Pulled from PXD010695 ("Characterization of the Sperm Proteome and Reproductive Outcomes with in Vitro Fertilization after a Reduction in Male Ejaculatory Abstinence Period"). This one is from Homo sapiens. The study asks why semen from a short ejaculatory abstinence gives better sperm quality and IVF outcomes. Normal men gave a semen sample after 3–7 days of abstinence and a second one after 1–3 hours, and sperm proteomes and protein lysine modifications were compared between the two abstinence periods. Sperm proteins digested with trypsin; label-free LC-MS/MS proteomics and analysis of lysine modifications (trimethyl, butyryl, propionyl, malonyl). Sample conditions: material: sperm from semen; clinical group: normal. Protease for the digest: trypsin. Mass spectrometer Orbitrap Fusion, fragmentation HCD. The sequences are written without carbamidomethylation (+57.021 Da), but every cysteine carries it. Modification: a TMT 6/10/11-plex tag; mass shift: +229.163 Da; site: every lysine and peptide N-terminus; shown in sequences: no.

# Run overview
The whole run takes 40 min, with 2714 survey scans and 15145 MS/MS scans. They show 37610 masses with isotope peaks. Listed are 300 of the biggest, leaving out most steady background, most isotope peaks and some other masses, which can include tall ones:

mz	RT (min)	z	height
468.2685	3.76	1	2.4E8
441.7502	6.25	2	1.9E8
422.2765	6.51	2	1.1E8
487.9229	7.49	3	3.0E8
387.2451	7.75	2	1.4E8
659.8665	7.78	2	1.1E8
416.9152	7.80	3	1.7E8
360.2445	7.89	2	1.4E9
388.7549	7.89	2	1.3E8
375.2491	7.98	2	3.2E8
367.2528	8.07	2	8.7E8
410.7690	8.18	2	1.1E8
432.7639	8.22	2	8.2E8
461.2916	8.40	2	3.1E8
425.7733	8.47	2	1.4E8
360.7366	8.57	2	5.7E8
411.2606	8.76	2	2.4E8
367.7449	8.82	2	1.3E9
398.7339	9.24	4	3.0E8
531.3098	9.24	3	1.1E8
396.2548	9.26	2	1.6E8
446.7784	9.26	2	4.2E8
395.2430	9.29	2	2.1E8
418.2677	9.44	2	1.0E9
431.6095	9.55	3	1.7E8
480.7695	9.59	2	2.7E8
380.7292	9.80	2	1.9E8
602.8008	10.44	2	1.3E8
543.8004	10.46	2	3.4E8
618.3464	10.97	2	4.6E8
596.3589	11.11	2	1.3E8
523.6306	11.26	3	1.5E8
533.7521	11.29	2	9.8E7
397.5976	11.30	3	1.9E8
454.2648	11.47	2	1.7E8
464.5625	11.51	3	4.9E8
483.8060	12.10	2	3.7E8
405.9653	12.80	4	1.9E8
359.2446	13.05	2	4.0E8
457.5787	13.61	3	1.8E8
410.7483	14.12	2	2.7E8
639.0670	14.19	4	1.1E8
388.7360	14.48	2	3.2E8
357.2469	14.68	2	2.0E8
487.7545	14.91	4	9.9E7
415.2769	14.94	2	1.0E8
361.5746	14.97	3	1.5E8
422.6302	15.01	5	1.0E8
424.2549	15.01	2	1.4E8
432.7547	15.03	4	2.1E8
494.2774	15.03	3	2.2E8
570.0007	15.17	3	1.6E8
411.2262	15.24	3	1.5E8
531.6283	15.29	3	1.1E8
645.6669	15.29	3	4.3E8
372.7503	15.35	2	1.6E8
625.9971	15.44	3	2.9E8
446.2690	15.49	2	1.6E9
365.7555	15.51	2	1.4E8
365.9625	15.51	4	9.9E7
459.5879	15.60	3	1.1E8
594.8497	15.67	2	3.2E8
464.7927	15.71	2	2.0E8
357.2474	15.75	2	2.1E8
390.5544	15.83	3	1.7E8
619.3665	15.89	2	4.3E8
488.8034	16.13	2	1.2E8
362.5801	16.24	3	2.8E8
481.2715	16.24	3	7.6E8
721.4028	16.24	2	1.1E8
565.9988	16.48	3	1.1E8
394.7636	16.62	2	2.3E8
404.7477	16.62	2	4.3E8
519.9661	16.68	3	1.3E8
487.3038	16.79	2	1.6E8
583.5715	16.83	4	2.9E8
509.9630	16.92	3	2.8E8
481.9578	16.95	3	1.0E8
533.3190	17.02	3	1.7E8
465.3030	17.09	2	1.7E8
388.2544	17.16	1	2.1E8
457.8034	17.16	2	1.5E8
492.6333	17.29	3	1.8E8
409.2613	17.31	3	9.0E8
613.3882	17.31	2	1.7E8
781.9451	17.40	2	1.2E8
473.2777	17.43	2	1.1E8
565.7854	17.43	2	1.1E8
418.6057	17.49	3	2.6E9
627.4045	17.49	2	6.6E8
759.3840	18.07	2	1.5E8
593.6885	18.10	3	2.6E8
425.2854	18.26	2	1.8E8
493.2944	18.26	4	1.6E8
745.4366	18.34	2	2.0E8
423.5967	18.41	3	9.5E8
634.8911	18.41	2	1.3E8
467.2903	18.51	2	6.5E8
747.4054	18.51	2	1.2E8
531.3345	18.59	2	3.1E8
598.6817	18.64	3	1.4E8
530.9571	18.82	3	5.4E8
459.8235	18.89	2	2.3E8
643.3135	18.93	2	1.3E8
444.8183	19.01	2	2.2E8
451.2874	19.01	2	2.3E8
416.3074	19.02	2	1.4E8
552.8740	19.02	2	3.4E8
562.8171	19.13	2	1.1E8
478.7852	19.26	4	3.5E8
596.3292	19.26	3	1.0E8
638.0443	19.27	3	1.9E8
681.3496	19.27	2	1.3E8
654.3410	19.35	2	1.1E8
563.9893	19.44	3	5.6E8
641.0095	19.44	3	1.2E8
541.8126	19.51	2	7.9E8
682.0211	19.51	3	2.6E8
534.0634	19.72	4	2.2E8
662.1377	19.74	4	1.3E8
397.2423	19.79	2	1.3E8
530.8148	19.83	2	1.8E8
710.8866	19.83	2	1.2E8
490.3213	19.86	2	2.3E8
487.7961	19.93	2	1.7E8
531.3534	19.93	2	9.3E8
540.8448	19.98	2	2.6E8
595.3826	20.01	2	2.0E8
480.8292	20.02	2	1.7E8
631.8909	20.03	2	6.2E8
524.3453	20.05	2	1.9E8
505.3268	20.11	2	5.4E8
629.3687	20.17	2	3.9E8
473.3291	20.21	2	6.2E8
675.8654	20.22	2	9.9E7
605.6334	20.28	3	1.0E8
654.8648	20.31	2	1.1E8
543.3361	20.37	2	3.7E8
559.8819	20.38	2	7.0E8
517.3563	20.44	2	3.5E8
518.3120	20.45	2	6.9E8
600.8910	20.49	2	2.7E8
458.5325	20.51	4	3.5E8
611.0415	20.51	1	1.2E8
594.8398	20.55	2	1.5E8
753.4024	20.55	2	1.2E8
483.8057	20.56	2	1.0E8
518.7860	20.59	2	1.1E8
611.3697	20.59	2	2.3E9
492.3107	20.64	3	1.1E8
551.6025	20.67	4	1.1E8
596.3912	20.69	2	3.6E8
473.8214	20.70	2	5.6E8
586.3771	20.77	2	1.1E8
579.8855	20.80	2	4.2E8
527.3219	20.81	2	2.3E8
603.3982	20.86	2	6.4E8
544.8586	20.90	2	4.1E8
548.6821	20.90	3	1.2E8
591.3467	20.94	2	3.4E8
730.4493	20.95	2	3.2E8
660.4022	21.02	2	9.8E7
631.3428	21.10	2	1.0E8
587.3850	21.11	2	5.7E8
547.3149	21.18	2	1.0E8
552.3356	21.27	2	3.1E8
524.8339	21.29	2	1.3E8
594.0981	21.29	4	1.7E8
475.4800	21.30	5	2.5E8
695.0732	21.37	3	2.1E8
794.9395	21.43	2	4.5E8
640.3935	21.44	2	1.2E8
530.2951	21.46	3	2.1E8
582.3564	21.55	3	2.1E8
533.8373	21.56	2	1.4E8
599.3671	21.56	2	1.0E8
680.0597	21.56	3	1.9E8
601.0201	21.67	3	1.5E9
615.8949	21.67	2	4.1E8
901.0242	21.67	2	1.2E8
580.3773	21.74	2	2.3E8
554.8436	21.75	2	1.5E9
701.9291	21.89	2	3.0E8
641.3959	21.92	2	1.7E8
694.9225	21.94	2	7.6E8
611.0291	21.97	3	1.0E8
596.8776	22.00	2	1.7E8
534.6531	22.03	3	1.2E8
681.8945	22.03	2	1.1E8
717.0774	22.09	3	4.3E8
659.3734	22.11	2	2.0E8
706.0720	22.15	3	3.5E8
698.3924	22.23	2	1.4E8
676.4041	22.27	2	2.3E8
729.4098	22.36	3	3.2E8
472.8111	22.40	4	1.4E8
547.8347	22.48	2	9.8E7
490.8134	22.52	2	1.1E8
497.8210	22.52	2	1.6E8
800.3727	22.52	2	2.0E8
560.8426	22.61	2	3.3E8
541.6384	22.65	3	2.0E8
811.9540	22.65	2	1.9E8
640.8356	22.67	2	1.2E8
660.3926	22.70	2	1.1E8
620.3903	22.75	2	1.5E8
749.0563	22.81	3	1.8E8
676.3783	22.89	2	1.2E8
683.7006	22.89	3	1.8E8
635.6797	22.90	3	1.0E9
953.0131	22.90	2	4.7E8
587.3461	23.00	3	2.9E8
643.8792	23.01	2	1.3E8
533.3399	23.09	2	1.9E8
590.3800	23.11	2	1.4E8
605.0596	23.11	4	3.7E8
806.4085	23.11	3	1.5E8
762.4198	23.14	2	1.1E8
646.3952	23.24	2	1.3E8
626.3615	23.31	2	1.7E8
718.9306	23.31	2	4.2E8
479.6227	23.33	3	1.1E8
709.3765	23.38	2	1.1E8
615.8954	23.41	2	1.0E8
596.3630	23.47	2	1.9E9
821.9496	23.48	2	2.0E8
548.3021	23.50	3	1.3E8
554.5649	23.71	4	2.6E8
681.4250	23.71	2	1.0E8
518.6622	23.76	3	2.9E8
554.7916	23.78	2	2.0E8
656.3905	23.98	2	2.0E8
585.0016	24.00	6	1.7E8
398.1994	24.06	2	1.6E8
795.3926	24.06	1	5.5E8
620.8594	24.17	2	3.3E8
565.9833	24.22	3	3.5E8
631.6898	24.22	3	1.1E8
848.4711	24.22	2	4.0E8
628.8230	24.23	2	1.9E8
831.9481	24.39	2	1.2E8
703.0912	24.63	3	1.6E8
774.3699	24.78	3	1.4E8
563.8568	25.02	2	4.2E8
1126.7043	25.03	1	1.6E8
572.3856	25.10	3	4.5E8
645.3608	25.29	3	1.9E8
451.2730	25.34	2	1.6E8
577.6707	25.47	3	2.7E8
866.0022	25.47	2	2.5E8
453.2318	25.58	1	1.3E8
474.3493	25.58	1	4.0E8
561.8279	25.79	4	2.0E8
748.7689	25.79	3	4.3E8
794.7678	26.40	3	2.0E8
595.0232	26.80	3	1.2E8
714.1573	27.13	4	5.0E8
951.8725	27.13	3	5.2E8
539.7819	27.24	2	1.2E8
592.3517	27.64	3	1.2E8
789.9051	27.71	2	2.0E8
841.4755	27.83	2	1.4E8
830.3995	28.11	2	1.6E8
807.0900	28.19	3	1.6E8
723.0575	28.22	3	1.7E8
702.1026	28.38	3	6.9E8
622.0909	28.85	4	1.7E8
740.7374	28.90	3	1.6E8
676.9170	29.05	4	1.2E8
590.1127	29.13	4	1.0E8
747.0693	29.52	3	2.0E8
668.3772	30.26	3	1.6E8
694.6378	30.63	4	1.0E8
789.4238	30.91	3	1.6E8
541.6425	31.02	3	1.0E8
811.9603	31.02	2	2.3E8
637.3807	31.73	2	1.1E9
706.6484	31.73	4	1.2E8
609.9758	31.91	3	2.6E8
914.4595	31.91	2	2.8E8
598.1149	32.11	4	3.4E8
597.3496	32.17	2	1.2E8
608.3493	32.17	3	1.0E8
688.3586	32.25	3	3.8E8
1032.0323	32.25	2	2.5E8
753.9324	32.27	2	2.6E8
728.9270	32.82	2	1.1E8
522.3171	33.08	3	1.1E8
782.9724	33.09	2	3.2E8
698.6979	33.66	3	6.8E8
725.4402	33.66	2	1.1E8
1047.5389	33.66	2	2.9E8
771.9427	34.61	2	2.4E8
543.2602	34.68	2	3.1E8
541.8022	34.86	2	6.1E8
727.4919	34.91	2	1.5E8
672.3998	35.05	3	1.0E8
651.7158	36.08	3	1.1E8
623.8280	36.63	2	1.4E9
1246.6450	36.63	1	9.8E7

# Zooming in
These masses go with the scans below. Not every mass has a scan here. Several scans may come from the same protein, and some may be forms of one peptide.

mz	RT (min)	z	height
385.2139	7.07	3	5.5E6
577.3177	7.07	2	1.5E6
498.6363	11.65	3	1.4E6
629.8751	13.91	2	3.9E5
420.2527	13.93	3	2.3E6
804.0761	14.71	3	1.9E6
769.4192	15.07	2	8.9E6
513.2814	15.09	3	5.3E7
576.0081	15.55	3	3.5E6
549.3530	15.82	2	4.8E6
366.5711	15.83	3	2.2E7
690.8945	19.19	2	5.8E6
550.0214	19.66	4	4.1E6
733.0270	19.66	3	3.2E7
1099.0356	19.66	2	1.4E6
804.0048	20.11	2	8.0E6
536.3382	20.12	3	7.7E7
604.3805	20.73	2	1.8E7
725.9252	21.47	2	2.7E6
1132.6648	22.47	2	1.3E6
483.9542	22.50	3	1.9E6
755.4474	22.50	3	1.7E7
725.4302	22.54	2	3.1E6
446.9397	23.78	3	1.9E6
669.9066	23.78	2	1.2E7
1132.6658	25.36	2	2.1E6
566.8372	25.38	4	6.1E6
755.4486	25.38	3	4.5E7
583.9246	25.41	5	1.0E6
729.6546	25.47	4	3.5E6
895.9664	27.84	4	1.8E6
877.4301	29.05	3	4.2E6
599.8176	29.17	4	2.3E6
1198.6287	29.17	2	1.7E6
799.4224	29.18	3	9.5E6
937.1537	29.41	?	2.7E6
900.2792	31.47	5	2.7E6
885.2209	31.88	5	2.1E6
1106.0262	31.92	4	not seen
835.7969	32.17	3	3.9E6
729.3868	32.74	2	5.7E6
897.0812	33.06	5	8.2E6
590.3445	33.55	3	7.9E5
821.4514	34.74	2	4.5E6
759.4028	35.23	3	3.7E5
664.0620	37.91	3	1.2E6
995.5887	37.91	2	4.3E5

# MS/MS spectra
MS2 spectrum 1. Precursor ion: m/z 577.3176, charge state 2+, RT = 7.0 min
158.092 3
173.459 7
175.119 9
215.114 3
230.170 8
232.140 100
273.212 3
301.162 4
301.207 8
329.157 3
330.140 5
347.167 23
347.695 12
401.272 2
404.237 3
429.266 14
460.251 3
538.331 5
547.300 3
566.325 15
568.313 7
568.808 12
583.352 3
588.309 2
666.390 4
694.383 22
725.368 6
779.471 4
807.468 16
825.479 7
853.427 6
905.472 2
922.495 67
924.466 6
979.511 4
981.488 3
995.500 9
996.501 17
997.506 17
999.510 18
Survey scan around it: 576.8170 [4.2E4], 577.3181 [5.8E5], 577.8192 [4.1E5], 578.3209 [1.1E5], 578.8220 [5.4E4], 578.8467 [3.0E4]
Top candidate: AQHQIN[Deamidated]GR
Confidence: very strong
Annotation: y1-NH3 (158.09) | y1 (175.12) | y2-NH3 (215.11) | intact tag (230.17) | y2 (232.14) | a1 (273.21) | b1 (301.21) | y3-H2O (329.16) | y3-NH3 (330.14) | y3 (347.17) | b4(2+) (347.70) | a2 (401.27) | b5(2+) (404.24) | b2 (429.27) | y4 (460.25) | a3 (538.33) | b3 (566.33) | p-H2O(2+) (568.31) | p-NH3(2+) (568.81) | y5 (588.31) | a4 (666.39) | b4 (694.38) | y6 (725.37) | a5 (779.47) | b5 (807.47) | y7 (853.43) | b6-NH3 (905.47) | b6 (922.50) | b7 (979.51)

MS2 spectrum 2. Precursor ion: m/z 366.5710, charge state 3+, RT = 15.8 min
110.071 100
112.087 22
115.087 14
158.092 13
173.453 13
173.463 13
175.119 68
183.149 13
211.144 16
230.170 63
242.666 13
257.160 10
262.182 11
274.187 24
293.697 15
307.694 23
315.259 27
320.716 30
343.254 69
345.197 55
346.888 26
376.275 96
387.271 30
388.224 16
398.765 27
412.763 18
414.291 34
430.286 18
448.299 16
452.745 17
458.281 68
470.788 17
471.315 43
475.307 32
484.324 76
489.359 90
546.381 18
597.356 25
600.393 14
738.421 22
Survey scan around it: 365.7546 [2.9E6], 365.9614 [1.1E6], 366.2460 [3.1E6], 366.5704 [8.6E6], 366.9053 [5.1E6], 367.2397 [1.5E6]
Top candidate: LDRPLVR
Confidence: very strong
Annotation: immonium R-NH3 (112.09) | y1-NH3 (158.09) | y1 (175.12) | int PL-CO (183.15) | int PL (211.14) | intact tag (230.17) | y4(2+) (242.67) | y2-NH3 (257.16) | y2 (274.19) | b3(2+) (307.69) | a1 (315.26) | y5(2+) (320.72) | b1 (343.25) | y3 (387.27) | b5(2+) (412.76) | a2 (430.29) | b2 (458.28) | y4 (484.32) | b3-NH3 (597.36) | y6-NH3 (738.42)

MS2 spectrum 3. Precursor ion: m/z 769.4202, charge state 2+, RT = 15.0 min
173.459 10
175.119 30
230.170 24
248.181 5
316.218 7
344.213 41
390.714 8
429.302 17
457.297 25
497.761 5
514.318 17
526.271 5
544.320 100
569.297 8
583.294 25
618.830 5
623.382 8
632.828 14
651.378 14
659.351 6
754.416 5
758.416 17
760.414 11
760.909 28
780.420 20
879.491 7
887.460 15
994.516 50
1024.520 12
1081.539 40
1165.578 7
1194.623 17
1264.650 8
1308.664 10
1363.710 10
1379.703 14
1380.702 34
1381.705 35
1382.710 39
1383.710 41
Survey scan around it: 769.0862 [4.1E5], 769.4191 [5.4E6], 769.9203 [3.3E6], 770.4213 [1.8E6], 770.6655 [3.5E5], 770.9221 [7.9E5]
Top candidate: NIGHEVDGNVVR
Confidence: very strong
Annotation: y1 (175.12) | intact tag (230.17) | a1 (316.22) | b1 (344.21) | a2 (429.30) | b2 (457.30) | b7(2+) (497.76) | b3 (514.32) | b8(2+) (526.27) | y5 (544.32) | b9(2+) (583.29) | a4 (623.38) | b10(2+) (632.83) | b4 (651.38) | y6 (659.35) | y7 (758.42) | p-H2O(2+) (760.41) | p-NH3(2+) (760.91) | b5 (780.42) | b6 (879.49) | y8 (887.46) | b7 (994.52) | y9 (1024.52) | y10 (1081.54) | b9 (1165.58) | y11 (1194.62) | b10 (1264.65) | b11 (1363.71)

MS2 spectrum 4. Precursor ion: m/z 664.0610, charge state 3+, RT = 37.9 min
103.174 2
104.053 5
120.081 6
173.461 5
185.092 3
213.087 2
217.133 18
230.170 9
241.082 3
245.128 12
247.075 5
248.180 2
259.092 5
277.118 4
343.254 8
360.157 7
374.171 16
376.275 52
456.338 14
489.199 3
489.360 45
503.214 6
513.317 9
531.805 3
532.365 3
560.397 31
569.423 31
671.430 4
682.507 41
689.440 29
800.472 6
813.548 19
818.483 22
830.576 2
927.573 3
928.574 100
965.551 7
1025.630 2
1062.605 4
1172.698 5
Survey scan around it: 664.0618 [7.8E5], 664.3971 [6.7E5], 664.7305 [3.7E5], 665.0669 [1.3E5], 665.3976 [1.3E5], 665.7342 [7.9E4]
Top candidate: LIILMDPFEEALK
Confidence: very strong
Annotation: immonium M (104.05) | immonium F (120.08) | int DP-CO (185.09) | int DP (213.09) | int PF-CO (217.13) | intact tag (230.17) | int EE-H2O (241.08) | int PF (245.13) | int MD (247.08) | int EE (259.09) | int FE (277.12) | b1 (343.25) | int LMD (360.16) | int PFE (374.17) | y1 (376.28) | b2 (456.34) | int DPFE (489.20) | y2 (489.36) | int PFEE (503.21) | y7(2+) (531.81) | y3 (560.40) | b3 (569.42) | y4-H2O (671.43) | b4 (682.51) | y4 (689.44) | y5-H2O (800.47) | b5 (813.55) | y5 (818.48) | b6 (928.57) | y6 (965.55) | b7 (1025.63) | y7 (1062.61) | b8 (1172.70)

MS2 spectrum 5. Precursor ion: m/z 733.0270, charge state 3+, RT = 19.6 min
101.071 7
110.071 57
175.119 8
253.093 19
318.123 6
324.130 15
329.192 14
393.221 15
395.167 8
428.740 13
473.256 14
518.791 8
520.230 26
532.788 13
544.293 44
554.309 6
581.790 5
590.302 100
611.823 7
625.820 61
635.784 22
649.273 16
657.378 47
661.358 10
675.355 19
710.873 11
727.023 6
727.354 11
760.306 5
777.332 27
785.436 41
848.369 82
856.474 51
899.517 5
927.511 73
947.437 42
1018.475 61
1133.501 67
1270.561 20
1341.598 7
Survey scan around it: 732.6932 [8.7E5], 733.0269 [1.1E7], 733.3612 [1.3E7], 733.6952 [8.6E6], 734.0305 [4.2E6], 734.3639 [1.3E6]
Top candidate: NEAIQAAHDAVAQEGQCR
Confidence: very strong
Annotation: immonium Q (101.07) | immonium H (110.07) | y1 (175.12) | int HD (253.09) | y2-NH3 (318.12) | int AHD (324.13) | int AAHD (395.17) | b2 (473.26) | y4 (520.23) | b8(2+) (532.79) | b3 (544.29) | b9-NH3(2+) (581.79) | b9(2+) (590.30) | b10(2+) (625.82) | y11(2+) (635.78) | y5 (649.27) | b4 (657.38) | b11(2+) (675.36) | b12(2+) (710.87) | p-H2O(3+) (727.02) | p-NH3(3+) (727.35) | y6-NH3 (760.31) | y6 (777.33) | b5 (785.44) | y7 (848.37) | b6 (856.47) | a7 (899.52) | b7 (927.51) | y8 (947.44) | y9 (1018.48) | y10 (1133.50) | y11 (1270.56) | y12 (1341.60)

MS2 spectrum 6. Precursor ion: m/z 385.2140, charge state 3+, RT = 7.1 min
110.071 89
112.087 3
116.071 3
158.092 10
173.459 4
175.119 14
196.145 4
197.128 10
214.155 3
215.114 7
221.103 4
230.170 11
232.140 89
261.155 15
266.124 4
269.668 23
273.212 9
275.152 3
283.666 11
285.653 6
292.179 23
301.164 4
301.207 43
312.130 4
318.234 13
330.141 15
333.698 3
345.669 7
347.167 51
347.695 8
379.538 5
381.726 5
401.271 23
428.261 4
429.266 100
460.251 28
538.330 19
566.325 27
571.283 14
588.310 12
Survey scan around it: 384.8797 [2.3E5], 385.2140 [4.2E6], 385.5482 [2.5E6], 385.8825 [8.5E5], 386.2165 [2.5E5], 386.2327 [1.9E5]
The same neutral mass as scan 1, in a different charge state and at about the same time. The peaks in common include that scan's b2, b3, b4(2+), y1, y2, y3, y4 and y5.
Top candidate: AQHQIN[Deamidated]GR
Confidence: very strong
Annotation: immonium H (110.07) | immonium R-NH3 (112.09) | y1-NH3 (158.09) | y1 (175.12) | y2-NH3 (215.11) | intact tag (230.17) | y2 (232.14) | int QH (266.12) | a1 (273.21) | b3-NH3(2+) (275.15) | b3(2+) (283.67) | b1 (301.21) | y3-NH3 (330.14) | y3 (347.17) | b4(2+) (347.70) | p-NH3(3+) (379.54) | a2 (401.27) | b2 (429.27) | y4 (460.25) | a3 (538.33) | b3 (566.33) | y5-NH3 (571.28) | y5 (588.31)

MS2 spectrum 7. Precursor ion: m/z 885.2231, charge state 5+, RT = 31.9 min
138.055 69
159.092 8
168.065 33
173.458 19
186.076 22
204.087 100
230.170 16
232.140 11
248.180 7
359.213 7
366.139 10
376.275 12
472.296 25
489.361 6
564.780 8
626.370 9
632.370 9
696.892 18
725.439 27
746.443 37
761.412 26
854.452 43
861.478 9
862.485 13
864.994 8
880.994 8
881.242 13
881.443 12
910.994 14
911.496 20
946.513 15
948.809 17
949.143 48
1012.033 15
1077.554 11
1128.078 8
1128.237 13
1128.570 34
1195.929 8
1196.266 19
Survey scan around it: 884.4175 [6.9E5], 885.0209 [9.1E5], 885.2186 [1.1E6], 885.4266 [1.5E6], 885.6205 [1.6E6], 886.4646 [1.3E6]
Top candidate: ELPGVCNETMMALWEECKPCLK plus an N-glycan near 1038 Da; its composition is open, taking the precursor as the M+1 isotope peak
Confidence: strong
Annotation: HexNAc fragment (138.06) | immonium W (159.09) | HexNAc-2H2O (168.07) | HexNAc-H2O (186.08) | HexNAc (204.09) | intact tag (230.17) | b1 (359.21) | HexHexNAc (366.14) | y1 (376.28) | b2 (472.30) | y2 (489.36) | b4 (626.37) | y6(2+) (632.37) | y7(2+) (696.89) | b5 (725.44) | y4 (746.44) | y8(2+) (761.41) | y9(2+) (854.45) | y10(2+) (910.99) | y10(2+) isotope (911.50) | y11(2+) (946.51) | y12(2+) (1012.03) | y13(2+) (1077.55) | y14(2+) (1128.08) | Y0(3+) (1128.24) | Y0(3+) isotope (1128.57) | Y1(3+) (1195.93) | Y1(3+) isotope (1196.27)

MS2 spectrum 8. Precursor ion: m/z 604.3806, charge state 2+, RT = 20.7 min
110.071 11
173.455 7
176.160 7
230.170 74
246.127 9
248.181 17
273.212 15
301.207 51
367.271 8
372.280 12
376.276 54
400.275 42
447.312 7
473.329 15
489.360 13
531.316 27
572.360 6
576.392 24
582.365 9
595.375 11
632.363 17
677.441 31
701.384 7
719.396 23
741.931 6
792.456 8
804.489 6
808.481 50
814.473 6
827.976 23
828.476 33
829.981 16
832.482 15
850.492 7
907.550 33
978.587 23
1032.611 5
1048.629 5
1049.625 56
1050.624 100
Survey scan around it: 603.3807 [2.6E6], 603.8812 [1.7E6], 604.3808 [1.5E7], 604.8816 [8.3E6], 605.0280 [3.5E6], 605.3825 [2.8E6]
Top candidate: AVMTSIK
Confidence: very strong
Annotation: intact tag (230.17) | a1 (273.21) | b1 (301.21) | a2 (372.28) | y1 (376.28) | b2 (400.28) | y2 (489.36) | b3 (531.32) | y3 (576.39) | p-H2O(2+) (595.38) | b4 (632.36) | y4 (677.44) | b5-H2O (701.38) | b5 (719.40) | a6 (804.49) | y5 (808.48) | b6-H2O (814.47) | b6 (832.48) | y6 (907.55)

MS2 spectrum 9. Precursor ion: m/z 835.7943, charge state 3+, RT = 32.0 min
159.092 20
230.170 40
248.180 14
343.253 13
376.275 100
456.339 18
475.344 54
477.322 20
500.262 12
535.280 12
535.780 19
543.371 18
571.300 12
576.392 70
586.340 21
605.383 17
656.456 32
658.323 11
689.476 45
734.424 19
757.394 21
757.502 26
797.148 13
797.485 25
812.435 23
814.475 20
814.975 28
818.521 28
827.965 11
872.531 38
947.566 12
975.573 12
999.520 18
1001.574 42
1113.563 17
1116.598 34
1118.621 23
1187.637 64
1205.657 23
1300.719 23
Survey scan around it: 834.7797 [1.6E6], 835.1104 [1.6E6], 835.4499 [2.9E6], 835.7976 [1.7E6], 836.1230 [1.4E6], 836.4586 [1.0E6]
Top candidate: LISLTDEN[Deamidated]ALSGNEELTVK
Confidence: very strong
Annotation: intact tag (230.17) | b1 (343.25) | y1 (376.28) | b2 (456.34) | y2 (475.34) | b3 (543.37) | y3 (576.39) | b4 (656.46) | y4 (689.48) | b5 (757.50) | y5 (818.52) | b6 (872.53) | y6 (947.57) | b7 (1001.57) | b8 (1116.60) | y8 (1118.62) | b9 (1187.64) | y9 (1205.66) | b10 (1300.72)

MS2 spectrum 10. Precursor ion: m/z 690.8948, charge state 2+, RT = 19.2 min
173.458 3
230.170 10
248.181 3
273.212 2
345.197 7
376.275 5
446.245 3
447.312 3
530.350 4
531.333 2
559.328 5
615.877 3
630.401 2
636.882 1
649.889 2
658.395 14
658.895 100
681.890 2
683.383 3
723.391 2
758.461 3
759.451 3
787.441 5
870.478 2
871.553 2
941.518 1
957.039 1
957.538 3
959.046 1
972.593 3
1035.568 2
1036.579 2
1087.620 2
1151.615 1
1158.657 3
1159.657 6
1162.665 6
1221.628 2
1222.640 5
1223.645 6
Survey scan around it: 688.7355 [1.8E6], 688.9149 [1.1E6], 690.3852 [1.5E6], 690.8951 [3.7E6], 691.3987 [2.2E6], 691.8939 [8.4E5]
Top candidate: DTLVEM[Oxidation]AK
Confidence: very strong
Annotation: intact tag (230.17) | b1 (345.20) | y1 (376.28) | b2 (446.25) | y2 (447.31) | y3-CH4SO (530.35) | a3 (531.33) | b3 (559.33) | a4 (630.40) | b4 (658.40) | p-CH4SO(2+) (658.90) | p-H2O(2+) (681.89) | y4 (723.39) | y5-CH4SO (758.46) | b5 (787.44) | b6-CH4SO (870.48) | b7-CH4SO (941.52) | y7-CH4SO (972.59)

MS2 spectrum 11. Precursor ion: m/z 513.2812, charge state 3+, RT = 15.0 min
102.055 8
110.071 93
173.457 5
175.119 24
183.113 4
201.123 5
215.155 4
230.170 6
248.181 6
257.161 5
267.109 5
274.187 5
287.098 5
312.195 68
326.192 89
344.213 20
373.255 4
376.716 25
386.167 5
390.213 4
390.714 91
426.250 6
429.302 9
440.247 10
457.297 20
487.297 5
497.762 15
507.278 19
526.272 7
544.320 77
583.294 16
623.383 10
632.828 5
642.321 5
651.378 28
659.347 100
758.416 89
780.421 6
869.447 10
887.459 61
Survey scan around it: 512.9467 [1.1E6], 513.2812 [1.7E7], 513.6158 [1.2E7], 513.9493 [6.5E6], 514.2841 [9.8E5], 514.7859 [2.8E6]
The same neutral mass as scan 3, at another charge and at about the same time. The peaks in common include scan 3's b8(2+), b9(2+), b10(2+), y1, y5, y6, y7 and y8.
Top candidate: NIGHEVDGNVVR
Confidence: very strong
Annotation: immonium E (102.06) | immonium H (110.07) | y1 (175.12) | intact tag (230.17) | y2-NH3 (257.16) | int HE (267.11) | y2 (274.19) | int DGN (287.10) | b4(2+) (326.19) | b1 (344.21) | y3 (373.26) | int VDGN (386.17) | b5(2+) (390.71) | a2 (429.30) | b6(2+) (440.25) | b2 (457.30) | y4 (487.30) | b7(2+) (497.76) | p-H2O(3+) (507.28) | b8(2+) (526.27) | y5 (544.32) | b9(2+) (583.29) | a4 (623.38) | b10(2+) (632.83) | y6-NH3 (642.32) | b4 (651.38) | y6 (659.35) | y7 (758.42) | b5 (780.42) | y8-H2O (869.45) | y8 (887.46)

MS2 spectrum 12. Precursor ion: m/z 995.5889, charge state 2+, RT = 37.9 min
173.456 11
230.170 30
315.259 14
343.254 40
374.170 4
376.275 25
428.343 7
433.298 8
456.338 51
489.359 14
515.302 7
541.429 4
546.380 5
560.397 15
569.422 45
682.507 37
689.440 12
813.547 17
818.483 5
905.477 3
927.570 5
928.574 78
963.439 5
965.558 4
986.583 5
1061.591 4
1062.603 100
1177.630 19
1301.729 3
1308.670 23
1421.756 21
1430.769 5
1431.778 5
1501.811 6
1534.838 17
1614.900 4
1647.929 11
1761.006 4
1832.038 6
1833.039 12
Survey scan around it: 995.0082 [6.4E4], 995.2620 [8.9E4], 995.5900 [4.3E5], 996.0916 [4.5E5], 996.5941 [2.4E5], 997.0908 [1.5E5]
Same neutral mass as scan 4, in a different charge state and at about the same time. Shared peaks include scan 4's b6, y1, y2, y3, y4, y5, y6 and y7.
Top candidate: LIILMDPFEEALK
Confidence: very strong
Annotation: intact tag (230.17) | a1 (315.26) | b1 (343.25) | int PFE (374.17) | y1 (376.28) | a2 (428.34) | b2 (456.34) | y2 (489.36) | a3 (541.43) | y3 (560.40) | b3 (569.42) | b4 (682.51) | y4 (689.44) | b5 (813.55) | y5 (818.48) | b6 (928.57) | y6 (965.56) | p-H2O(2+) (986.58) | y7 (1062.60) | y8 (1177.63) | b9 (1301.73) | y9 (1308.67) | y10 (1421.76) | b10 (1430.77) | b10 isotope (1431.78) | b11 (1501.81) | y11 (1534.84) | b12 (1614.90) | y12 (1647.93)

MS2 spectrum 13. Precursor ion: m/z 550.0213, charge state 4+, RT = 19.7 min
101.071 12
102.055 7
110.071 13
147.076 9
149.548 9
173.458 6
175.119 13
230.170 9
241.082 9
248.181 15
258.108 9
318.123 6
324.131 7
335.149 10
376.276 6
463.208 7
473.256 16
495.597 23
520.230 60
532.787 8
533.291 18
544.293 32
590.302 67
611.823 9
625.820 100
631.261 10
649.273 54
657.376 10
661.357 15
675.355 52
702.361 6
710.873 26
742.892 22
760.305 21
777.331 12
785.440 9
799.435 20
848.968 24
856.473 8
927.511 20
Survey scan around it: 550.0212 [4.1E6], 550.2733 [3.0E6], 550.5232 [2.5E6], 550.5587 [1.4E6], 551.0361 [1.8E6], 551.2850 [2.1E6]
The same neutral mass as scan 5, at another charge and at about the same time. Recurring here: scan 5's b9(2+), b10(2+), b11(2+), b12(2+), y1, y4, y5 and y6.
Top candidate: NEAIQAAHDAVAQEGQCR
Confidence: very strong
Annotation: immonium Q (101.07) | immonium E (102.06) | immonium H (110.07) | y1 (175.12) | intact tag (230.17) | int QE (258.11) | y2-NH3 (318.12) | int AHD (324.13) | y2 (335.15) | y3 (463.21) | b2 (473.26) | y4 (520.23) | b8(2+) (532.79) | b3 (544.29) | b9(2+) (590.30) | b10(2+) (625.82) | y5-H2O (631.26) | y5 (649.27) | b4 (657.38) | b11(2+) (675.36) | b12-NH3(2+) (702.36) | b12(2+) (710.87) | y6-NH3 (760.31) | y6 (777.33) | b5 (785.44) | b6 (856.47) | b7 (927.51)

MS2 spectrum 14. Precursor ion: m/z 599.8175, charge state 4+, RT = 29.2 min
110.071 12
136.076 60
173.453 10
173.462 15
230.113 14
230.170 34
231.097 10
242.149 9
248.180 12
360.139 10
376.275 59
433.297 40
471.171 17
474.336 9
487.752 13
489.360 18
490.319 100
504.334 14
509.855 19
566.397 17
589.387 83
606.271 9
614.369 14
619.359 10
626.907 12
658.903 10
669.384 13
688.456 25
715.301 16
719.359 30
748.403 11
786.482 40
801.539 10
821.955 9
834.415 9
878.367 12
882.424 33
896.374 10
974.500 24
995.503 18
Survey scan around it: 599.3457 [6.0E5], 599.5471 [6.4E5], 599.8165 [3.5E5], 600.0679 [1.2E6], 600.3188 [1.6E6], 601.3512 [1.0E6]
Top candidate: ECSIYLIGGSIPEEDAGK
Confidence: very strong
Annotation: immonium Y (136.08) | intact tag (230.17) | y1 (376.28) | y2 (433.30) | int PEED (471.17) | y7(2+) (487.75) | y3 (504.33) | b3 (606.27) | y4 (619.36) | b4 (719.36) | y5 (748.40) | b5 (882.42) | y7 (974.50) | b6 (995.50)

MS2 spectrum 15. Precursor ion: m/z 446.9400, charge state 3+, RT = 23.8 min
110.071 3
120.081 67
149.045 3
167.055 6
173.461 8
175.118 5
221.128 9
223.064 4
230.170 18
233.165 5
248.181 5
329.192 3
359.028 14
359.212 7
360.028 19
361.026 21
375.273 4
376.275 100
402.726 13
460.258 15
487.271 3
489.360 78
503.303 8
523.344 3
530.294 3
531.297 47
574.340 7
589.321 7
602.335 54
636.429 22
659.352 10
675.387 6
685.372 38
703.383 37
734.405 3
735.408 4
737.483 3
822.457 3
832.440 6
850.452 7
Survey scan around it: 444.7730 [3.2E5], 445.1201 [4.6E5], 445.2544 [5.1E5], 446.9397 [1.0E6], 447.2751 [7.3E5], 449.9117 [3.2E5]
Top candidate: ETAATFLK
Confidence: very strong
Annotation: immonium F (120.08) | intact tag (230.17) | b1 (359.21) | y1 (376.28) | b2 (460.26) | y2 (489.36) | a3 (503.30) | b3 (531.30) | a4 (574.34) | b4 (602.34) | y3 (636.43) | a5 (675.39) | b5-H2O (685.37) | b5 (703.38) | y4 (737.48) | a6 (822.46) | b6-H2O (832.44) | b6 (850.45)

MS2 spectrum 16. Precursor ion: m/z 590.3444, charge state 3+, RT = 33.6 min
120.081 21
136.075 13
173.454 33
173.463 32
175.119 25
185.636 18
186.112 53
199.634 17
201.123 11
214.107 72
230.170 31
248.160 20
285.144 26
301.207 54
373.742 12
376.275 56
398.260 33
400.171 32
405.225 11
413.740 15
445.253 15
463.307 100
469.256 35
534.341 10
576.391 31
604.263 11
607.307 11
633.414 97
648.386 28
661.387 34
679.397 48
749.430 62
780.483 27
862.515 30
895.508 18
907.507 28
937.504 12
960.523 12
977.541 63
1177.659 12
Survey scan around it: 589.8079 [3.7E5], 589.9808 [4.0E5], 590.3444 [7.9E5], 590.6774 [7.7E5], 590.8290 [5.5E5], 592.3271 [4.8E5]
Top candidate: APPPSIDLTNFLVR
Confidence: very strong
Annotation: immonium F (120.08) | y1 (175.12) | intact tag (230.17) | b1 (301.21) | b2 (398.26) | y4 (534.34) | int PPPSID (607.31) | y5 (648.39) | b5-H2O (661.39) | b5 (679.40) | y6 (749.43) | y7 (862.52) | b7 (907.51) | y8-NH3 (960.52) | y8 (977.54) | y10 (1177.66)

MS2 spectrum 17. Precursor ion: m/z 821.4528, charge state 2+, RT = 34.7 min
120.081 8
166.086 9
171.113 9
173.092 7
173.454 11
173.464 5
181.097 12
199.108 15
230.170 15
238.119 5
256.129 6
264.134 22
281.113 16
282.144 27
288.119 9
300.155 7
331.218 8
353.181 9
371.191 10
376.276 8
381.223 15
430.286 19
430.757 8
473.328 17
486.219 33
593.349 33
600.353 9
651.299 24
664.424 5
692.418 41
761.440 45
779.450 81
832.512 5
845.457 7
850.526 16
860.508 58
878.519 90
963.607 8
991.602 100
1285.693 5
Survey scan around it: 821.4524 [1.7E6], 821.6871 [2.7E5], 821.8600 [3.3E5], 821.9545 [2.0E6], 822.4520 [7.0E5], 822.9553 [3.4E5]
Top candidate: TVYVSVLPTTADF
Confidence: very strong
Annotation: immonium F (120.08) | y1 (166.09) | int PT-CO (171.11) | int TA (173.09) | int PT-H2O (181.10) | int PT (199.11) | intact tag (230.17) | y2 (281.11) | int PTT-H2O (282.14) | int TAD (288.12) | int PTT (300.16) | b1 (331.22) | int PTTA (371.19) | b2 (430.29) | int PTTAD (486.22) | b3 (593.35) | y6 (651.30) | a4 (664.42) | b4 (692.42) | b5-H2O (761.44) | b5 (779.45) | a6 (850.53) | b6-H2O (860.51) | b6 (878.52) | a7 (963.61) | b7 (991.60)

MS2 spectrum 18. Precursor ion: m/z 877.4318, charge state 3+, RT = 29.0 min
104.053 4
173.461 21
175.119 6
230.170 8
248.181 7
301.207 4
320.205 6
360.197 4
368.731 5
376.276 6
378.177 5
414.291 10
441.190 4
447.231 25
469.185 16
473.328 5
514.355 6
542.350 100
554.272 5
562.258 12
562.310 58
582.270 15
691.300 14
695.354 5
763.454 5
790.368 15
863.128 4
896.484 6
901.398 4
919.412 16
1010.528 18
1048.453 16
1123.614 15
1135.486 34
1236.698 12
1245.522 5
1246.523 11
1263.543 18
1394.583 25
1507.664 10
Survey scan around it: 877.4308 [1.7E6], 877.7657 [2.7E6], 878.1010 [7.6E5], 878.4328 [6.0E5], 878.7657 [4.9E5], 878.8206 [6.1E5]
Top candidate: ALQPPCNLLMQSEEVEDSGGAR
Confidence: very strong
Annotation: immonium M (104.05) | y1 (175.12) | intact tag (230.17) | b1 (301.21) | y4 (360.20) | b2 (414.29) | y5 (447.23) | int PPCN (469.19) | a3 (514.36) | b3 (542.35) | y6 (562.26) | int PPCNL (582.27) | y7 (691.30) | int PPCNLL (695.35) | y8 (790.37) | b6 (896.48) | y9-H2O (901.40) | y9 (919.41) | b7 (1010.53) | y10 (1048.45) | b8 (1123.61) | y11 (1135.49) | b9 (1236.70) | y12-H2O (1245.52) | y12-NH3 (1246.52) | y12 (1263.54) | y13 (1394.58) | y14 (1507.66)

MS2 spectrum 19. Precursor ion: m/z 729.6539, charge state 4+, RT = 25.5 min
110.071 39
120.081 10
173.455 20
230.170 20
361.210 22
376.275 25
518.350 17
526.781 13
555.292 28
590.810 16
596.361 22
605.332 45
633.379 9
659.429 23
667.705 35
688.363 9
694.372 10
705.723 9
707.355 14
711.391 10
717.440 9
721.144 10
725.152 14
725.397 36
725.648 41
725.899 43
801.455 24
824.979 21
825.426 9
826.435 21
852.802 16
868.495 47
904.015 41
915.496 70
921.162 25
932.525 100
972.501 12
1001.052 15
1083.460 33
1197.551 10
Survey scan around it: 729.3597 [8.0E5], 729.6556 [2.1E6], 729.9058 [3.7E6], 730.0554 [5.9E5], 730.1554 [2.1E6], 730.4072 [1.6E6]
Top candidate: MPFPVNHGASSEDTLLKDAAK
Confidence: very strong
Annotation: immonium H (110.07) | immonium F (120.08) | intact tag (230.17) | b1 (361.21) | y1 (376.28) | y3 (518.35) | b7(2+) (526.78) | b8(2+) (555.29) | b9(2+) (590.81) | b3 (605.33) | y4 (633.38) | y8(2+) (659.43) | y15(3+) (667.71) | y16(3+) (705.72) | p-H2O(4+) (725.15) | p-NH3(4+) (725.40) | p-NH3(4+) isotope (725.65) | p-NH3(4+) 2nd isotope (725.90) | b5 (801.46) | y11(2+) (824.98) | y12(2+) (868.50) | y13(2+) (904.02) | b6 (915.50) | y14(2+) (932.53) | y15(2+) (1001.05)

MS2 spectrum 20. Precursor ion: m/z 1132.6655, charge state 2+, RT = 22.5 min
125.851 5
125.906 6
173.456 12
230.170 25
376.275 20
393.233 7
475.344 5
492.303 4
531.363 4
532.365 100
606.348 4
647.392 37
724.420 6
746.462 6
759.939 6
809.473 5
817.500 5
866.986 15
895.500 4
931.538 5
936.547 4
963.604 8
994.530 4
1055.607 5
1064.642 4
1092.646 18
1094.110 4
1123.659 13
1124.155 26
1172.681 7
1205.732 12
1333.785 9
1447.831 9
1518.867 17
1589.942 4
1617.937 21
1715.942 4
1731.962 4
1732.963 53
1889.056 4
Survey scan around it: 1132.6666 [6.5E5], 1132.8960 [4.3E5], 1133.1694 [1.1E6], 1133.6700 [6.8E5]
Top candidate: YVNKEIQNAVN[Deamidated]GVK
Confidence: very strong
Annotation: intact tag (230.17) | y1 (376.28) | b1 (393.23) | y2 (475.34) | b2 (492.30) | y3 (532.37) | b3 (606.35) | y4 (647.39) | b8(2+) (724.42) | y5 (746.46) | b9(2+) (759.94) | b10(2+) (809.47) | y6 (817.50) | b11(2+) (866.99) | b12(2+) (895.50) | y7 (931.54) | y13(2+) (936.55) | b4 (963.60) | b5 (1092.65) | p-H2O(2+) (1123.66) | p-NH3(2+) (1124.16) | y9 (1172.68) | b6 (1205.73) | b7 (1333.79) | b8 (1447.83) | b9 (1518.87) | a10 (1589.94) | b10 (1617.94) | b11-NH3 (1715.94) | b11 (1732.96) | b13 (1889.06)

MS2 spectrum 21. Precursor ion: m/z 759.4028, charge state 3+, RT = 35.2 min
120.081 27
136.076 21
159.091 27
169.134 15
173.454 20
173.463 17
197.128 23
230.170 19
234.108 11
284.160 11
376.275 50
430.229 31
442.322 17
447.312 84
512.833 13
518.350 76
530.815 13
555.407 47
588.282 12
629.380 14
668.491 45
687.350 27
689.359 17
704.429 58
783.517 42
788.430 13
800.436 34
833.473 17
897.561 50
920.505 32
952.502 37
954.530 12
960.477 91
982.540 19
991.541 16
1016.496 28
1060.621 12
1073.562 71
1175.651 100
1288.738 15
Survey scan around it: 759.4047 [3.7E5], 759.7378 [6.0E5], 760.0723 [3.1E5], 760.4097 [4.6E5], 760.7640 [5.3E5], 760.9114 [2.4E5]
Top candidate: QDDVLISFLPLAHM[Oxidation]FER
Confidence: strong
Annotation: immonium F (120.08) | intact tag (230.17) | b3 (588.28) | b4 (687.35) | b5 (800.44) | y8-CH4SO (952.50) | b7-H2O (982.54) | y8 (1016.50)

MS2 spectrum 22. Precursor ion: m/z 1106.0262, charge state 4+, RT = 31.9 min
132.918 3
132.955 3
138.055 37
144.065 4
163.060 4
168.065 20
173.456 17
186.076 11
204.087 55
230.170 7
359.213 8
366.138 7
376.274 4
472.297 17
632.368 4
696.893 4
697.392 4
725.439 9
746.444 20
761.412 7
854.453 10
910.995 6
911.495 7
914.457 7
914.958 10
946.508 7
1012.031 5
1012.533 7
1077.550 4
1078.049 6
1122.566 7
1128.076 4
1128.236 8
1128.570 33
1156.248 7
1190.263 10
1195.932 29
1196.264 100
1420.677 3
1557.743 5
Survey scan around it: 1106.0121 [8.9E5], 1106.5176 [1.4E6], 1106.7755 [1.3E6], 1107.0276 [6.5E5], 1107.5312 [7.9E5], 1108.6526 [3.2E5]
Top candidate: ELPGVCNETMMALWEECKPCLK plus an N-glycan near 1038 Da; its composition is open
Confidence: strong
Annotation: HexNAc fragment (138.06) | HexNAc fragment (144.07) | HexNAc-2H2O (168.07) | HexNAc-H2O (186.08) | HexNAc (204.09) | intact tag (230.17) | b1 (359.21) | HexHexNAc (366.14) | y1 (376.27) | b2 (472.30) | y6(2+) (632.37) | y7(2+) (696.89) | y7(2+) isotope (697.39) | b5 (725.44) | y4 (746.44) | y8(2+) (761.41) | y9(2+) (854.45) | y10(2+) (911.00) | y10(2+) isotope (911.50) | y11(2+) (946.51) | y12(2+) (1012.03) | y12(2+) isotope (1012.53) | y13(2+) (1077.55) | y13(2+) isotope (1078.05) | y14(2+) (1128.08) | Y0(3+) (1128.24) | Y1(3+) (1195.93) | Y1(3+) isotope (1196.26)

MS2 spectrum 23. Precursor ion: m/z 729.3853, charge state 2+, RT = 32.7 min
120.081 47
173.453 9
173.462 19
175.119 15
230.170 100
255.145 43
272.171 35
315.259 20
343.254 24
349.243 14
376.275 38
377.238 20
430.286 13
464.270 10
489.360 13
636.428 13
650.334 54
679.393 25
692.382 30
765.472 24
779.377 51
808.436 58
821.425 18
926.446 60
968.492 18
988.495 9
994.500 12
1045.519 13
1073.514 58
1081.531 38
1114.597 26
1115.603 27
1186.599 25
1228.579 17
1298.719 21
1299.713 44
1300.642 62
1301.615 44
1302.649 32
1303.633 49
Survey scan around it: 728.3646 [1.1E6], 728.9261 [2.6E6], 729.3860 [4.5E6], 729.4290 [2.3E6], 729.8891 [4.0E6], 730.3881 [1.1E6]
Top candidate: FSADEFFIPR
Confidence: very strong
Annotation: immonium F (120.08) | y1 (175.12) | intact tag (230.17) | y2-NH3 (255.15) | y2 (272.17) | a1 (349.24) | b1 (377.24) | b2 (464.27) | b4 (650.33) | y5 (679.39) | b5 (779.38) | y6 (808.44) | b6 (926.45) | y8 (994.50) | a7 (1045.52) | b7 (1073.51) | y9 (1081.53) | b8 (1186.60)
Apparently also in the isolation window: ISFDEFIK/2 at m/z 728.93, with y1 (376.28) | b2 (430.29) | y2 (489.36) | y3 (636.43) | b4 (692.38) | y4 (765.47) | b5 (821.43) | b6 (968.49) | y7 (1114.60)

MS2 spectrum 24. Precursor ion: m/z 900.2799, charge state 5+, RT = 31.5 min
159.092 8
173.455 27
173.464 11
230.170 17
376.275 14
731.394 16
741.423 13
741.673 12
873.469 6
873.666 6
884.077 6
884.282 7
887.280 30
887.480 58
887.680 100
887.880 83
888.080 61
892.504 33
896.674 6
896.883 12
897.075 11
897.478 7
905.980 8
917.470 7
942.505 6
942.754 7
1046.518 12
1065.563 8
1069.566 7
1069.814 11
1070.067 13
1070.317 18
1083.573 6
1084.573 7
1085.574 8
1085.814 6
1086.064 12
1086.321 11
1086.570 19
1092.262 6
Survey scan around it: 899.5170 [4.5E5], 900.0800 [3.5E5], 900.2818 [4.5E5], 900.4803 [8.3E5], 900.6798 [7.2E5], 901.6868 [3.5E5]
Top candidate: TVWDWELM[Oxidation]NDIKPIWQRPSKEVEEDEYK with an M+1 precursor
Confidence: weak
Annotation: immonium W (159.09) | intact tag (230.17) | y1 (376.28) | b4 (731.39) | p-CH4SO(5+) (887.28) | p-CH4SO(5+) isotope (887.48) | p-CH4SO(5+) 2nd isotope (887.68) | p-CH4SO(5+) 3rd isotope (887.88) | p-NH3(5+) (896.67) | p-NH3(5+) isotope (896.88) | p-NH3(5+) 2nd isotope (897.08) | y11(2+) (905.98) | b5 (917.47) | b6 (1046.52)

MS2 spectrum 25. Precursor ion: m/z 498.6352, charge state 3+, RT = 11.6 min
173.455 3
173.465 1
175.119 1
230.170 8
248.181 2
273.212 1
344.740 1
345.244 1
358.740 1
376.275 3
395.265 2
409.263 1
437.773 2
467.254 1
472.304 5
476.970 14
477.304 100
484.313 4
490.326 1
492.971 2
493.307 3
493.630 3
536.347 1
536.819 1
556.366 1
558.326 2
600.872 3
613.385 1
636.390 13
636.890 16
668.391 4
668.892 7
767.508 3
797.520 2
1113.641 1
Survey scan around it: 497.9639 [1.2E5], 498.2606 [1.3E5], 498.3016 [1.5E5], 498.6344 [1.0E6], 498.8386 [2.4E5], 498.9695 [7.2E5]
Top candidate: EKTGPM[Oxidation]K
Confidence: strong
Annotation: intact tag (230.17) | b2(2+) (358.74) | y1 (376.28) | b3(2+) (409.26) | b4(2+) (437.77) | b5-H2O(2+) (477.30) | p-NH3(3+) (492.97) | p-NH3(3+) isotope (493.31) | y3-CH4SO (556.37) | y4-CH4SO (613.39)

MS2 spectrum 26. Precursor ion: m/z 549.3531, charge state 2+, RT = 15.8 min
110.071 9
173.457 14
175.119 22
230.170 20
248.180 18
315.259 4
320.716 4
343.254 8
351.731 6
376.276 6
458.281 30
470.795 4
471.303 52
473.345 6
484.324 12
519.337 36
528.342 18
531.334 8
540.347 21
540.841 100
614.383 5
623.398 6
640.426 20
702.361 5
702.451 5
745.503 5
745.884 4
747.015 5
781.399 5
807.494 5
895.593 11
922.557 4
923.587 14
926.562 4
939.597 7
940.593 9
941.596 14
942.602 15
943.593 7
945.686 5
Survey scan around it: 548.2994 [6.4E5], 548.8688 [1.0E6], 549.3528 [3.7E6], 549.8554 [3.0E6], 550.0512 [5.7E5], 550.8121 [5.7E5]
The same neutral mass as scan 2, in a different charge state and at about the same time. Recurring here: scan 2's b1, b2, y1, y4 and y5(2+).
Top candidate: LDRPLVR
Confidence: strong
Annotation: y1 (175.12) | intact tag (230.17) | a1 (315.26) | y5(2+) (320.72) | b1 (343.25) | b2 (458.28) | y4 (484.32) | p-H2O(2+) (540.35) | p-NH3(2+) (540.84) | b3 (614.38) | y5-NH3 (623.40) | y5 (640.43) | b5-NH3 (807.49) | a6 (895.59) | b6 (923.59)

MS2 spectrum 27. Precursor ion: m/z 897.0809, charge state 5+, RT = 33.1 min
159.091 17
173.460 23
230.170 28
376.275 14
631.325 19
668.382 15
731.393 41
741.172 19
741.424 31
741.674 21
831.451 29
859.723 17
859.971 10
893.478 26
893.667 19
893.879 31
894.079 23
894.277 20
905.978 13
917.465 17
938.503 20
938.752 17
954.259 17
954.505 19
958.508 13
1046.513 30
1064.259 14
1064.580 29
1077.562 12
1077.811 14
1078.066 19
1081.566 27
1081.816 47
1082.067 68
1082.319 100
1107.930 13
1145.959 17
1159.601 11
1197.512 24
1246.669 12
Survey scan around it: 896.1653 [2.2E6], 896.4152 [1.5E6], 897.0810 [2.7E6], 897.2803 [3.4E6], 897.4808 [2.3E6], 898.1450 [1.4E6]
Top candidate: TVWDWELMNDIKPIWQRPSKEVEEDEYK with an M+1 precursor
Confidence: moderate
Annotation: immonium W (159.09) | intact tag (230.17) | y1 (376.28) | y3 (668.38) | b4 (731.39) | p-NH3(5+) (893.48) | y11(2+) (905.98) | b5 (917.47) | b6 (1046.51) | y20(3+) (1064.26) | y21(3+) (1107.93) | b7 (1159.60)

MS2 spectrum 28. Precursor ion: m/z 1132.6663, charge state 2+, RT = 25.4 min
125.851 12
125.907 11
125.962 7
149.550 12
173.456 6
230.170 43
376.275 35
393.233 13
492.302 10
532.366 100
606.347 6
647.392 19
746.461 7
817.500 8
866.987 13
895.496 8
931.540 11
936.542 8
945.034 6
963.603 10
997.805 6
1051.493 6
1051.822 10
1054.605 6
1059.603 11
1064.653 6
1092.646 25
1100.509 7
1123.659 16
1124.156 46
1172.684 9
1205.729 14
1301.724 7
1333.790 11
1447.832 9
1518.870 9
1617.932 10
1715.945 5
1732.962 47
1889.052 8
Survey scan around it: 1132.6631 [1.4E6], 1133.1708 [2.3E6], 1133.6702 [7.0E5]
Same precursor as scan 20, but 3 min later. The peaks in common include that scan's b13, y1, y3, y4, y5, y6, y7 and y9.
Top candidate: YVNKEIQNAVN[Deamidated]GVK
Confidence: very strong
Annotation: intact tag (230.17) | y1 (376.28) | b1 (393.23) | b2 (492.30) | y3 (532.37) | b3 (606.35) | y4 (647.39) | y5 (746.46) | y6 (817.50) | b11(2+) (866.99) | b12(2+) (895.50) | y7 (931.54) | b13(2+) (945.03) | b4 (963.60) | y8 (1059.60) | a5 (1064.65) | b5 (1092.65) | p-H2O(2+) (1123.66) | p-NH3(2+) (1124.16) | y9 (1172.68) | b6 (1205.73) | y10 (1301.72) | b7 (1333.79) | b8 (1447.83) | b9 (1518.87) | b10 (1617.93) | b11-NH3 (1715.95) | b11 (1732.96) | b13 (1889.05)

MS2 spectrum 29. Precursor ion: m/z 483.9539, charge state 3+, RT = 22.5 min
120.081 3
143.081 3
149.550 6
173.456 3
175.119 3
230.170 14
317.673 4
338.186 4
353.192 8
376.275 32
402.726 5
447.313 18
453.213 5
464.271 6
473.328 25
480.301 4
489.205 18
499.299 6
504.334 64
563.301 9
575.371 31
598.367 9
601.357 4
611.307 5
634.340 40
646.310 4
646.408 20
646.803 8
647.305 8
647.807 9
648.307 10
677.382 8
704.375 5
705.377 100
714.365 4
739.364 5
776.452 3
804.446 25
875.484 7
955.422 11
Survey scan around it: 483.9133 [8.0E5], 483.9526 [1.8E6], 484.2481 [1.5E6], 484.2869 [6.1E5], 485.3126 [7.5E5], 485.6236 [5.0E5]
Top candidate: GFEAAVAAGAK
Confidence: very strong
Annotation: immonium F (120.08) | int AA (143.08) | intact tag (230.17) | y1 (376.28) | y2 (447.31) | y3 (504.33) | b3 (563.30) | y4 (575.37) | b4 (634.34) | y5 (646.41) | a5 (677.38) | b5 (705.38) | a6 (776.45) | b6 (804.45) | b7 (875.48)

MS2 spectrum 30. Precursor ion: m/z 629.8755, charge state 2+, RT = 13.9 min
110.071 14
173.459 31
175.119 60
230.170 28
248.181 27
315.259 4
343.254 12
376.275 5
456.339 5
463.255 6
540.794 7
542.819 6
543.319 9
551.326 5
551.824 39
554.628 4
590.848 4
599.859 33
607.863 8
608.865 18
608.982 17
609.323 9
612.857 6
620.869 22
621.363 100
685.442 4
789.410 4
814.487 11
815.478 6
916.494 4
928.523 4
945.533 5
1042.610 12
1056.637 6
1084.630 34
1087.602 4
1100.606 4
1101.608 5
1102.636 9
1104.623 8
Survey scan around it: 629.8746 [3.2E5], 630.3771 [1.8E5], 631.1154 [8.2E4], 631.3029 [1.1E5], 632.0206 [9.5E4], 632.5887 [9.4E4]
Top candidate: LLTQENRR
Confidence: very strong
Annotation: y1 (175.12) | intact tag (230.17) | a1 (315.26) | b1 (343.25) | b2 (456.34) | b7(2+) (542.82) | p-H2O(2+) (620.87) | p-NH3(2+) (621.36) | b4 (685.44) | b5 (814.49) | y7 (916.49) | b6 (928.52) | a7 (1056.64) | b7 (1084.63)

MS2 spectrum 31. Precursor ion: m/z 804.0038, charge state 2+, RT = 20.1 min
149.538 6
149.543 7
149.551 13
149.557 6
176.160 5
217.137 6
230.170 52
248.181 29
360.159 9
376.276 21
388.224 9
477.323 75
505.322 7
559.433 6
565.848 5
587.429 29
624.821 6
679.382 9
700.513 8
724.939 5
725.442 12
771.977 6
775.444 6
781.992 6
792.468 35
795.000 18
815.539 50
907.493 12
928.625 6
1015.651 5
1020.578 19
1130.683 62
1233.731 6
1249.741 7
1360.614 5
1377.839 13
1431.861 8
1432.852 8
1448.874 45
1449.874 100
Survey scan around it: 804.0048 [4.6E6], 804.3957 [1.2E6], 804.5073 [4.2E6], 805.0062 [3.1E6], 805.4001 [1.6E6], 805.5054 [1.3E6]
Top candidate: KLDLSDTK
Confidence: very strong
Annotation: intact tag (230.17) | y1 (376.28) | y5-NH3(2+) (388.22) | y2 (477.32) | a1 (559.43) | b6(2+) (565.85) | b1 (587.43) | y4 (679.38) | b2 (700.51) | y5-NH3 (775.44) | y5 (792.47) | p-H2O(2+) (795.00) | b3 (815.54) | y6 (907.49) | b4 (928.63) | b5 (1015.65) | y7 (1020.58) | b6 (1130.68)

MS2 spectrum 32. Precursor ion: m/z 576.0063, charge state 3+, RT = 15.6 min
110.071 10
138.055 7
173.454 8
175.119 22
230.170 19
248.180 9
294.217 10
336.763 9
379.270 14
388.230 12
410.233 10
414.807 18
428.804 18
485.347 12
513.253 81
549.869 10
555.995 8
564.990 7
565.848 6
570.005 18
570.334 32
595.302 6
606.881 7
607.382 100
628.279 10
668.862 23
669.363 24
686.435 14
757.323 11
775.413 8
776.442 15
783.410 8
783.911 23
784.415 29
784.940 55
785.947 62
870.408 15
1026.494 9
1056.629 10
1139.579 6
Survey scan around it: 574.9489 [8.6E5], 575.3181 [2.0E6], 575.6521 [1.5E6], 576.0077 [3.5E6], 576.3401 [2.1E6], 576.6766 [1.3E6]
Top candidate: KLGVIEDHSNR
Confidence: very strong
Annotation: immonium H (110.07) | y1 (175.12) | intact tag (230.17) | b1(2+) (294.22) | b3(2+) (379.27) | b4(2+) (428.80) | b5(2+) (485.35) | y4 (513.25) | b6(2+) (549.87) | p-H2O(3+) (570.01) | p-NH3(3+) (570.33) | b7(2+) (607.38) | y5 (628.28) | y6 (757.32) | b10(2+) (776.44) | y7 (870.41) | y9 (1026.49) | y10 (1139.58)

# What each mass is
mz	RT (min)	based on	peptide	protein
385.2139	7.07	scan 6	AQHQIN[Deamidated]GR	TEKTL1
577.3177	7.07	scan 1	AQHQIN[Deamidated]GR	TEKTL1
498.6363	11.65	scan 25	EKTGPM[Oxidation]K	FN1
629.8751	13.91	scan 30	LLTQENRR	AGL
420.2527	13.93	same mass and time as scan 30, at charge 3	LLTQENRR	AGL
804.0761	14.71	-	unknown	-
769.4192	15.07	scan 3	NIGHEVDGNVVR	TEKTL1
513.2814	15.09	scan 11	NIGHEVDGNVVR	TEKTL1
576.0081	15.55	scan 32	KLGVIEDHSNR	HSP90B1 (or a close relative)
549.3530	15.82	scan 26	LDRPLVR	TEKTL1
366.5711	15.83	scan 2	LDRPLVR	TEKTL1
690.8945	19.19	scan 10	DTLVEM[Oxidation]AK	TEKTL1
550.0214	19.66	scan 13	NEAIQAAHDAVAQEGQCR	UCHL1
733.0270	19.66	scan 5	NEAIQAAHDAVAQEGQCR	UCHL1
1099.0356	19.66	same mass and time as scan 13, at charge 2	NEAIQAAHDAVAQEGQCR	UCHL1
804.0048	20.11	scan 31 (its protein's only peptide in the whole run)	KLDLSDTK	RDH11 (or a close relative) (rests on one peptide)
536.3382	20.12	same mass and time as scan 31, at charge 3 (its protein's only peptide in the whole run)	KLDLSDTK	RDH11 (or a close relative) (rests on one peptide)
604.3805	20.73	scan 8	AVMTSIK	IARS1
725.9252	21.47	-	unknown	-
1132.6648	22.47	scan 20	YVNKEIQNAVN[Deamidated]GVK	CLU
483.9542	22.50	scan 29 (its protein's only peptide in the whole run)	GFEAAVAAGAK	HMGCL (rests on one peptide)
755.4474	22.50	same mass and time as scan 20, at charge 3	YVNKEIQNAVN[Deamidated]GVK	CLU
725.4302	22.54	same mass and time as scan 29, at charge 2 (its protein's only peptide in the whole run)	GFEAAVAAGAK	HMGCL (rests on one peptide)
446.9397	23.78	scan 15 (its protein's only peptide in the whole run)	ETAATFLK	NPLOC4 (rests on one peptide)
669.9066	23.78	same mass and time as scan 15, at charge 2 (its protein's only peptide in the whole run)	ETAATFLK	NPLOC4 (rests on one peptide)
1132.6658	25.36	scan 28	YVNKEIQNAVN[Deamidated]GVK	CLU
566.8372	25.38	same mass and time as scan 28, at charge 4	YVNKEIQNAVN[Deamidated]GVK	CLU
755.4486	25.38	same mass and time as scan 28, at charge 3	YVNKEIQNAVN[Deamidated]GVK	CLU
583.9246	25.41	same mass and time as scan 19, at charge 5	MPFPVNHGASSEDTLLKDAAK	UCHL1
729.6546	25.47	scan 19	MPFPVNHGASSEDTLLKDAAK	UCHL1
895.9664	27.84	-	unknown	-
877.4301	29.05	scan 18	ALQPPCNLLMQSEEVEDSGGAR	ACSL6
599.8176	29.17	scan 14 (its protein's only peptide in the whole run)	ECSIYLIGGSIPEEDAGK	NIT2 (rests on one peptide)
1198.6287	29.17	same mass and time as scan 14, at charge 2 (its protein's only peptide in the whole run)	ECSIYLIGGSIPEEDAGK	NIT2 (rests on one peptide)
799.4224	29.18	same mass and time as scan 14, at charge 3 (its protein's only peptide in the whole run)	ECSIYLIGGSIPEEDAGK	NIT2 (rests on one peptide)
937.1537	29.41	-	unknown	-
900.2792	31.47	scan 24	TVWDWELM[Oxidation]NDIKPIWQRPSKEVEEDEYK with an M+1 precursor (uncertain)	HSP90B1, if the peptide is right
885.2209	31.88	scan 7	ELPGVCNETMMALWEECKPCLK with an N-glycan of about 1038 Da, composition not settled, taking the precursor as the M+1 isotope peak	CLU
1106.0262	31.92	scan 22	ELPGVCNETMMALWEECKPCLK carrying about 1038 Da of N-glycan of unsettled composition	CLU
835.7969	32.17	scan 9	LISLTDEN[Deamidated]ALSGNEELTVK	HSP90B1
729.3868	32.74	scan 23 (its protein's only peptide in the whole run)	FSADEFFIPR	ZBTB8OS (rests on one peptide)
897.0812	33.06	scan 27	TVWDWELMNDIKPIWQRPSKEVEEDEYK with an M+1 precursor (uncertain)	HSP90B1, if the peptide is right
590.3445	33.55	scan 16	APPPSIDLTNFLVR	FN1
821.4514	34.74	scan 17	TVYVSVLPTTADF	IARS1
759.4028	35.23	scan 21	QDDVLISFLPLAHM[Oxidation]FER	ACSL6
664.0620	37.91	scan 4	LIILMDPFEEALK	ACSL6
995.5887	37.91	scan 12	LIILMDPFEEALK	ACSL6

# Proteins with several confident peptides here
- Scans 1, 2, 3, 6, 10, 11 and 26: 4 peptides of Tektin-like protein 1 (TEKTL1, Q8IYK2). These scans cover residues 143-150, 309-316, 393-399 and 451-462 of its 499 residues.
- Scans 4, 12, 18 and 21: 3 peptides of Long-chain-fatty-acid--CoA ligase 6 (ACSL6, Q9UKU0). These scans cover residues 50-71, 223-235 and 312-328 of its 697 residues.
- Scans 5, 13 and 19: 2 peptides of Ubiquitin carboxyl-terminal hydrolase isozyme L1 (UCHL1, P09936). These scans cover residues 136-153 and 179-199 of its 223 residues.
- Scans 7, 20, 22 and 28: 2 peptides of Clusterin (CLU, P10909). These scans cover residues 41-54 and 97-118 of its 449 residues.
- Scans 8 and 17: 2 peptides of Isoleucine--tRNA ligase, cytoplasmic (IARS1, P41252). These scans cover residues 911-917 and 1250-1262 of its 1262 residues.
- Scans 9 and 32: 2 peptides of Endoplasmin (HSP90B1, P14625). These scans cover residues 117-135 and 493-503 of its 803 residues. 1 of the peptides could also come from a close relative. Scans 24 and 27 may belong here too.
- Scans 16 and 25: 2 peptides of Fibronectin (FN1, P02751). These scans cover residues 1379-1392 and 1851-1857 of its 2477 residues.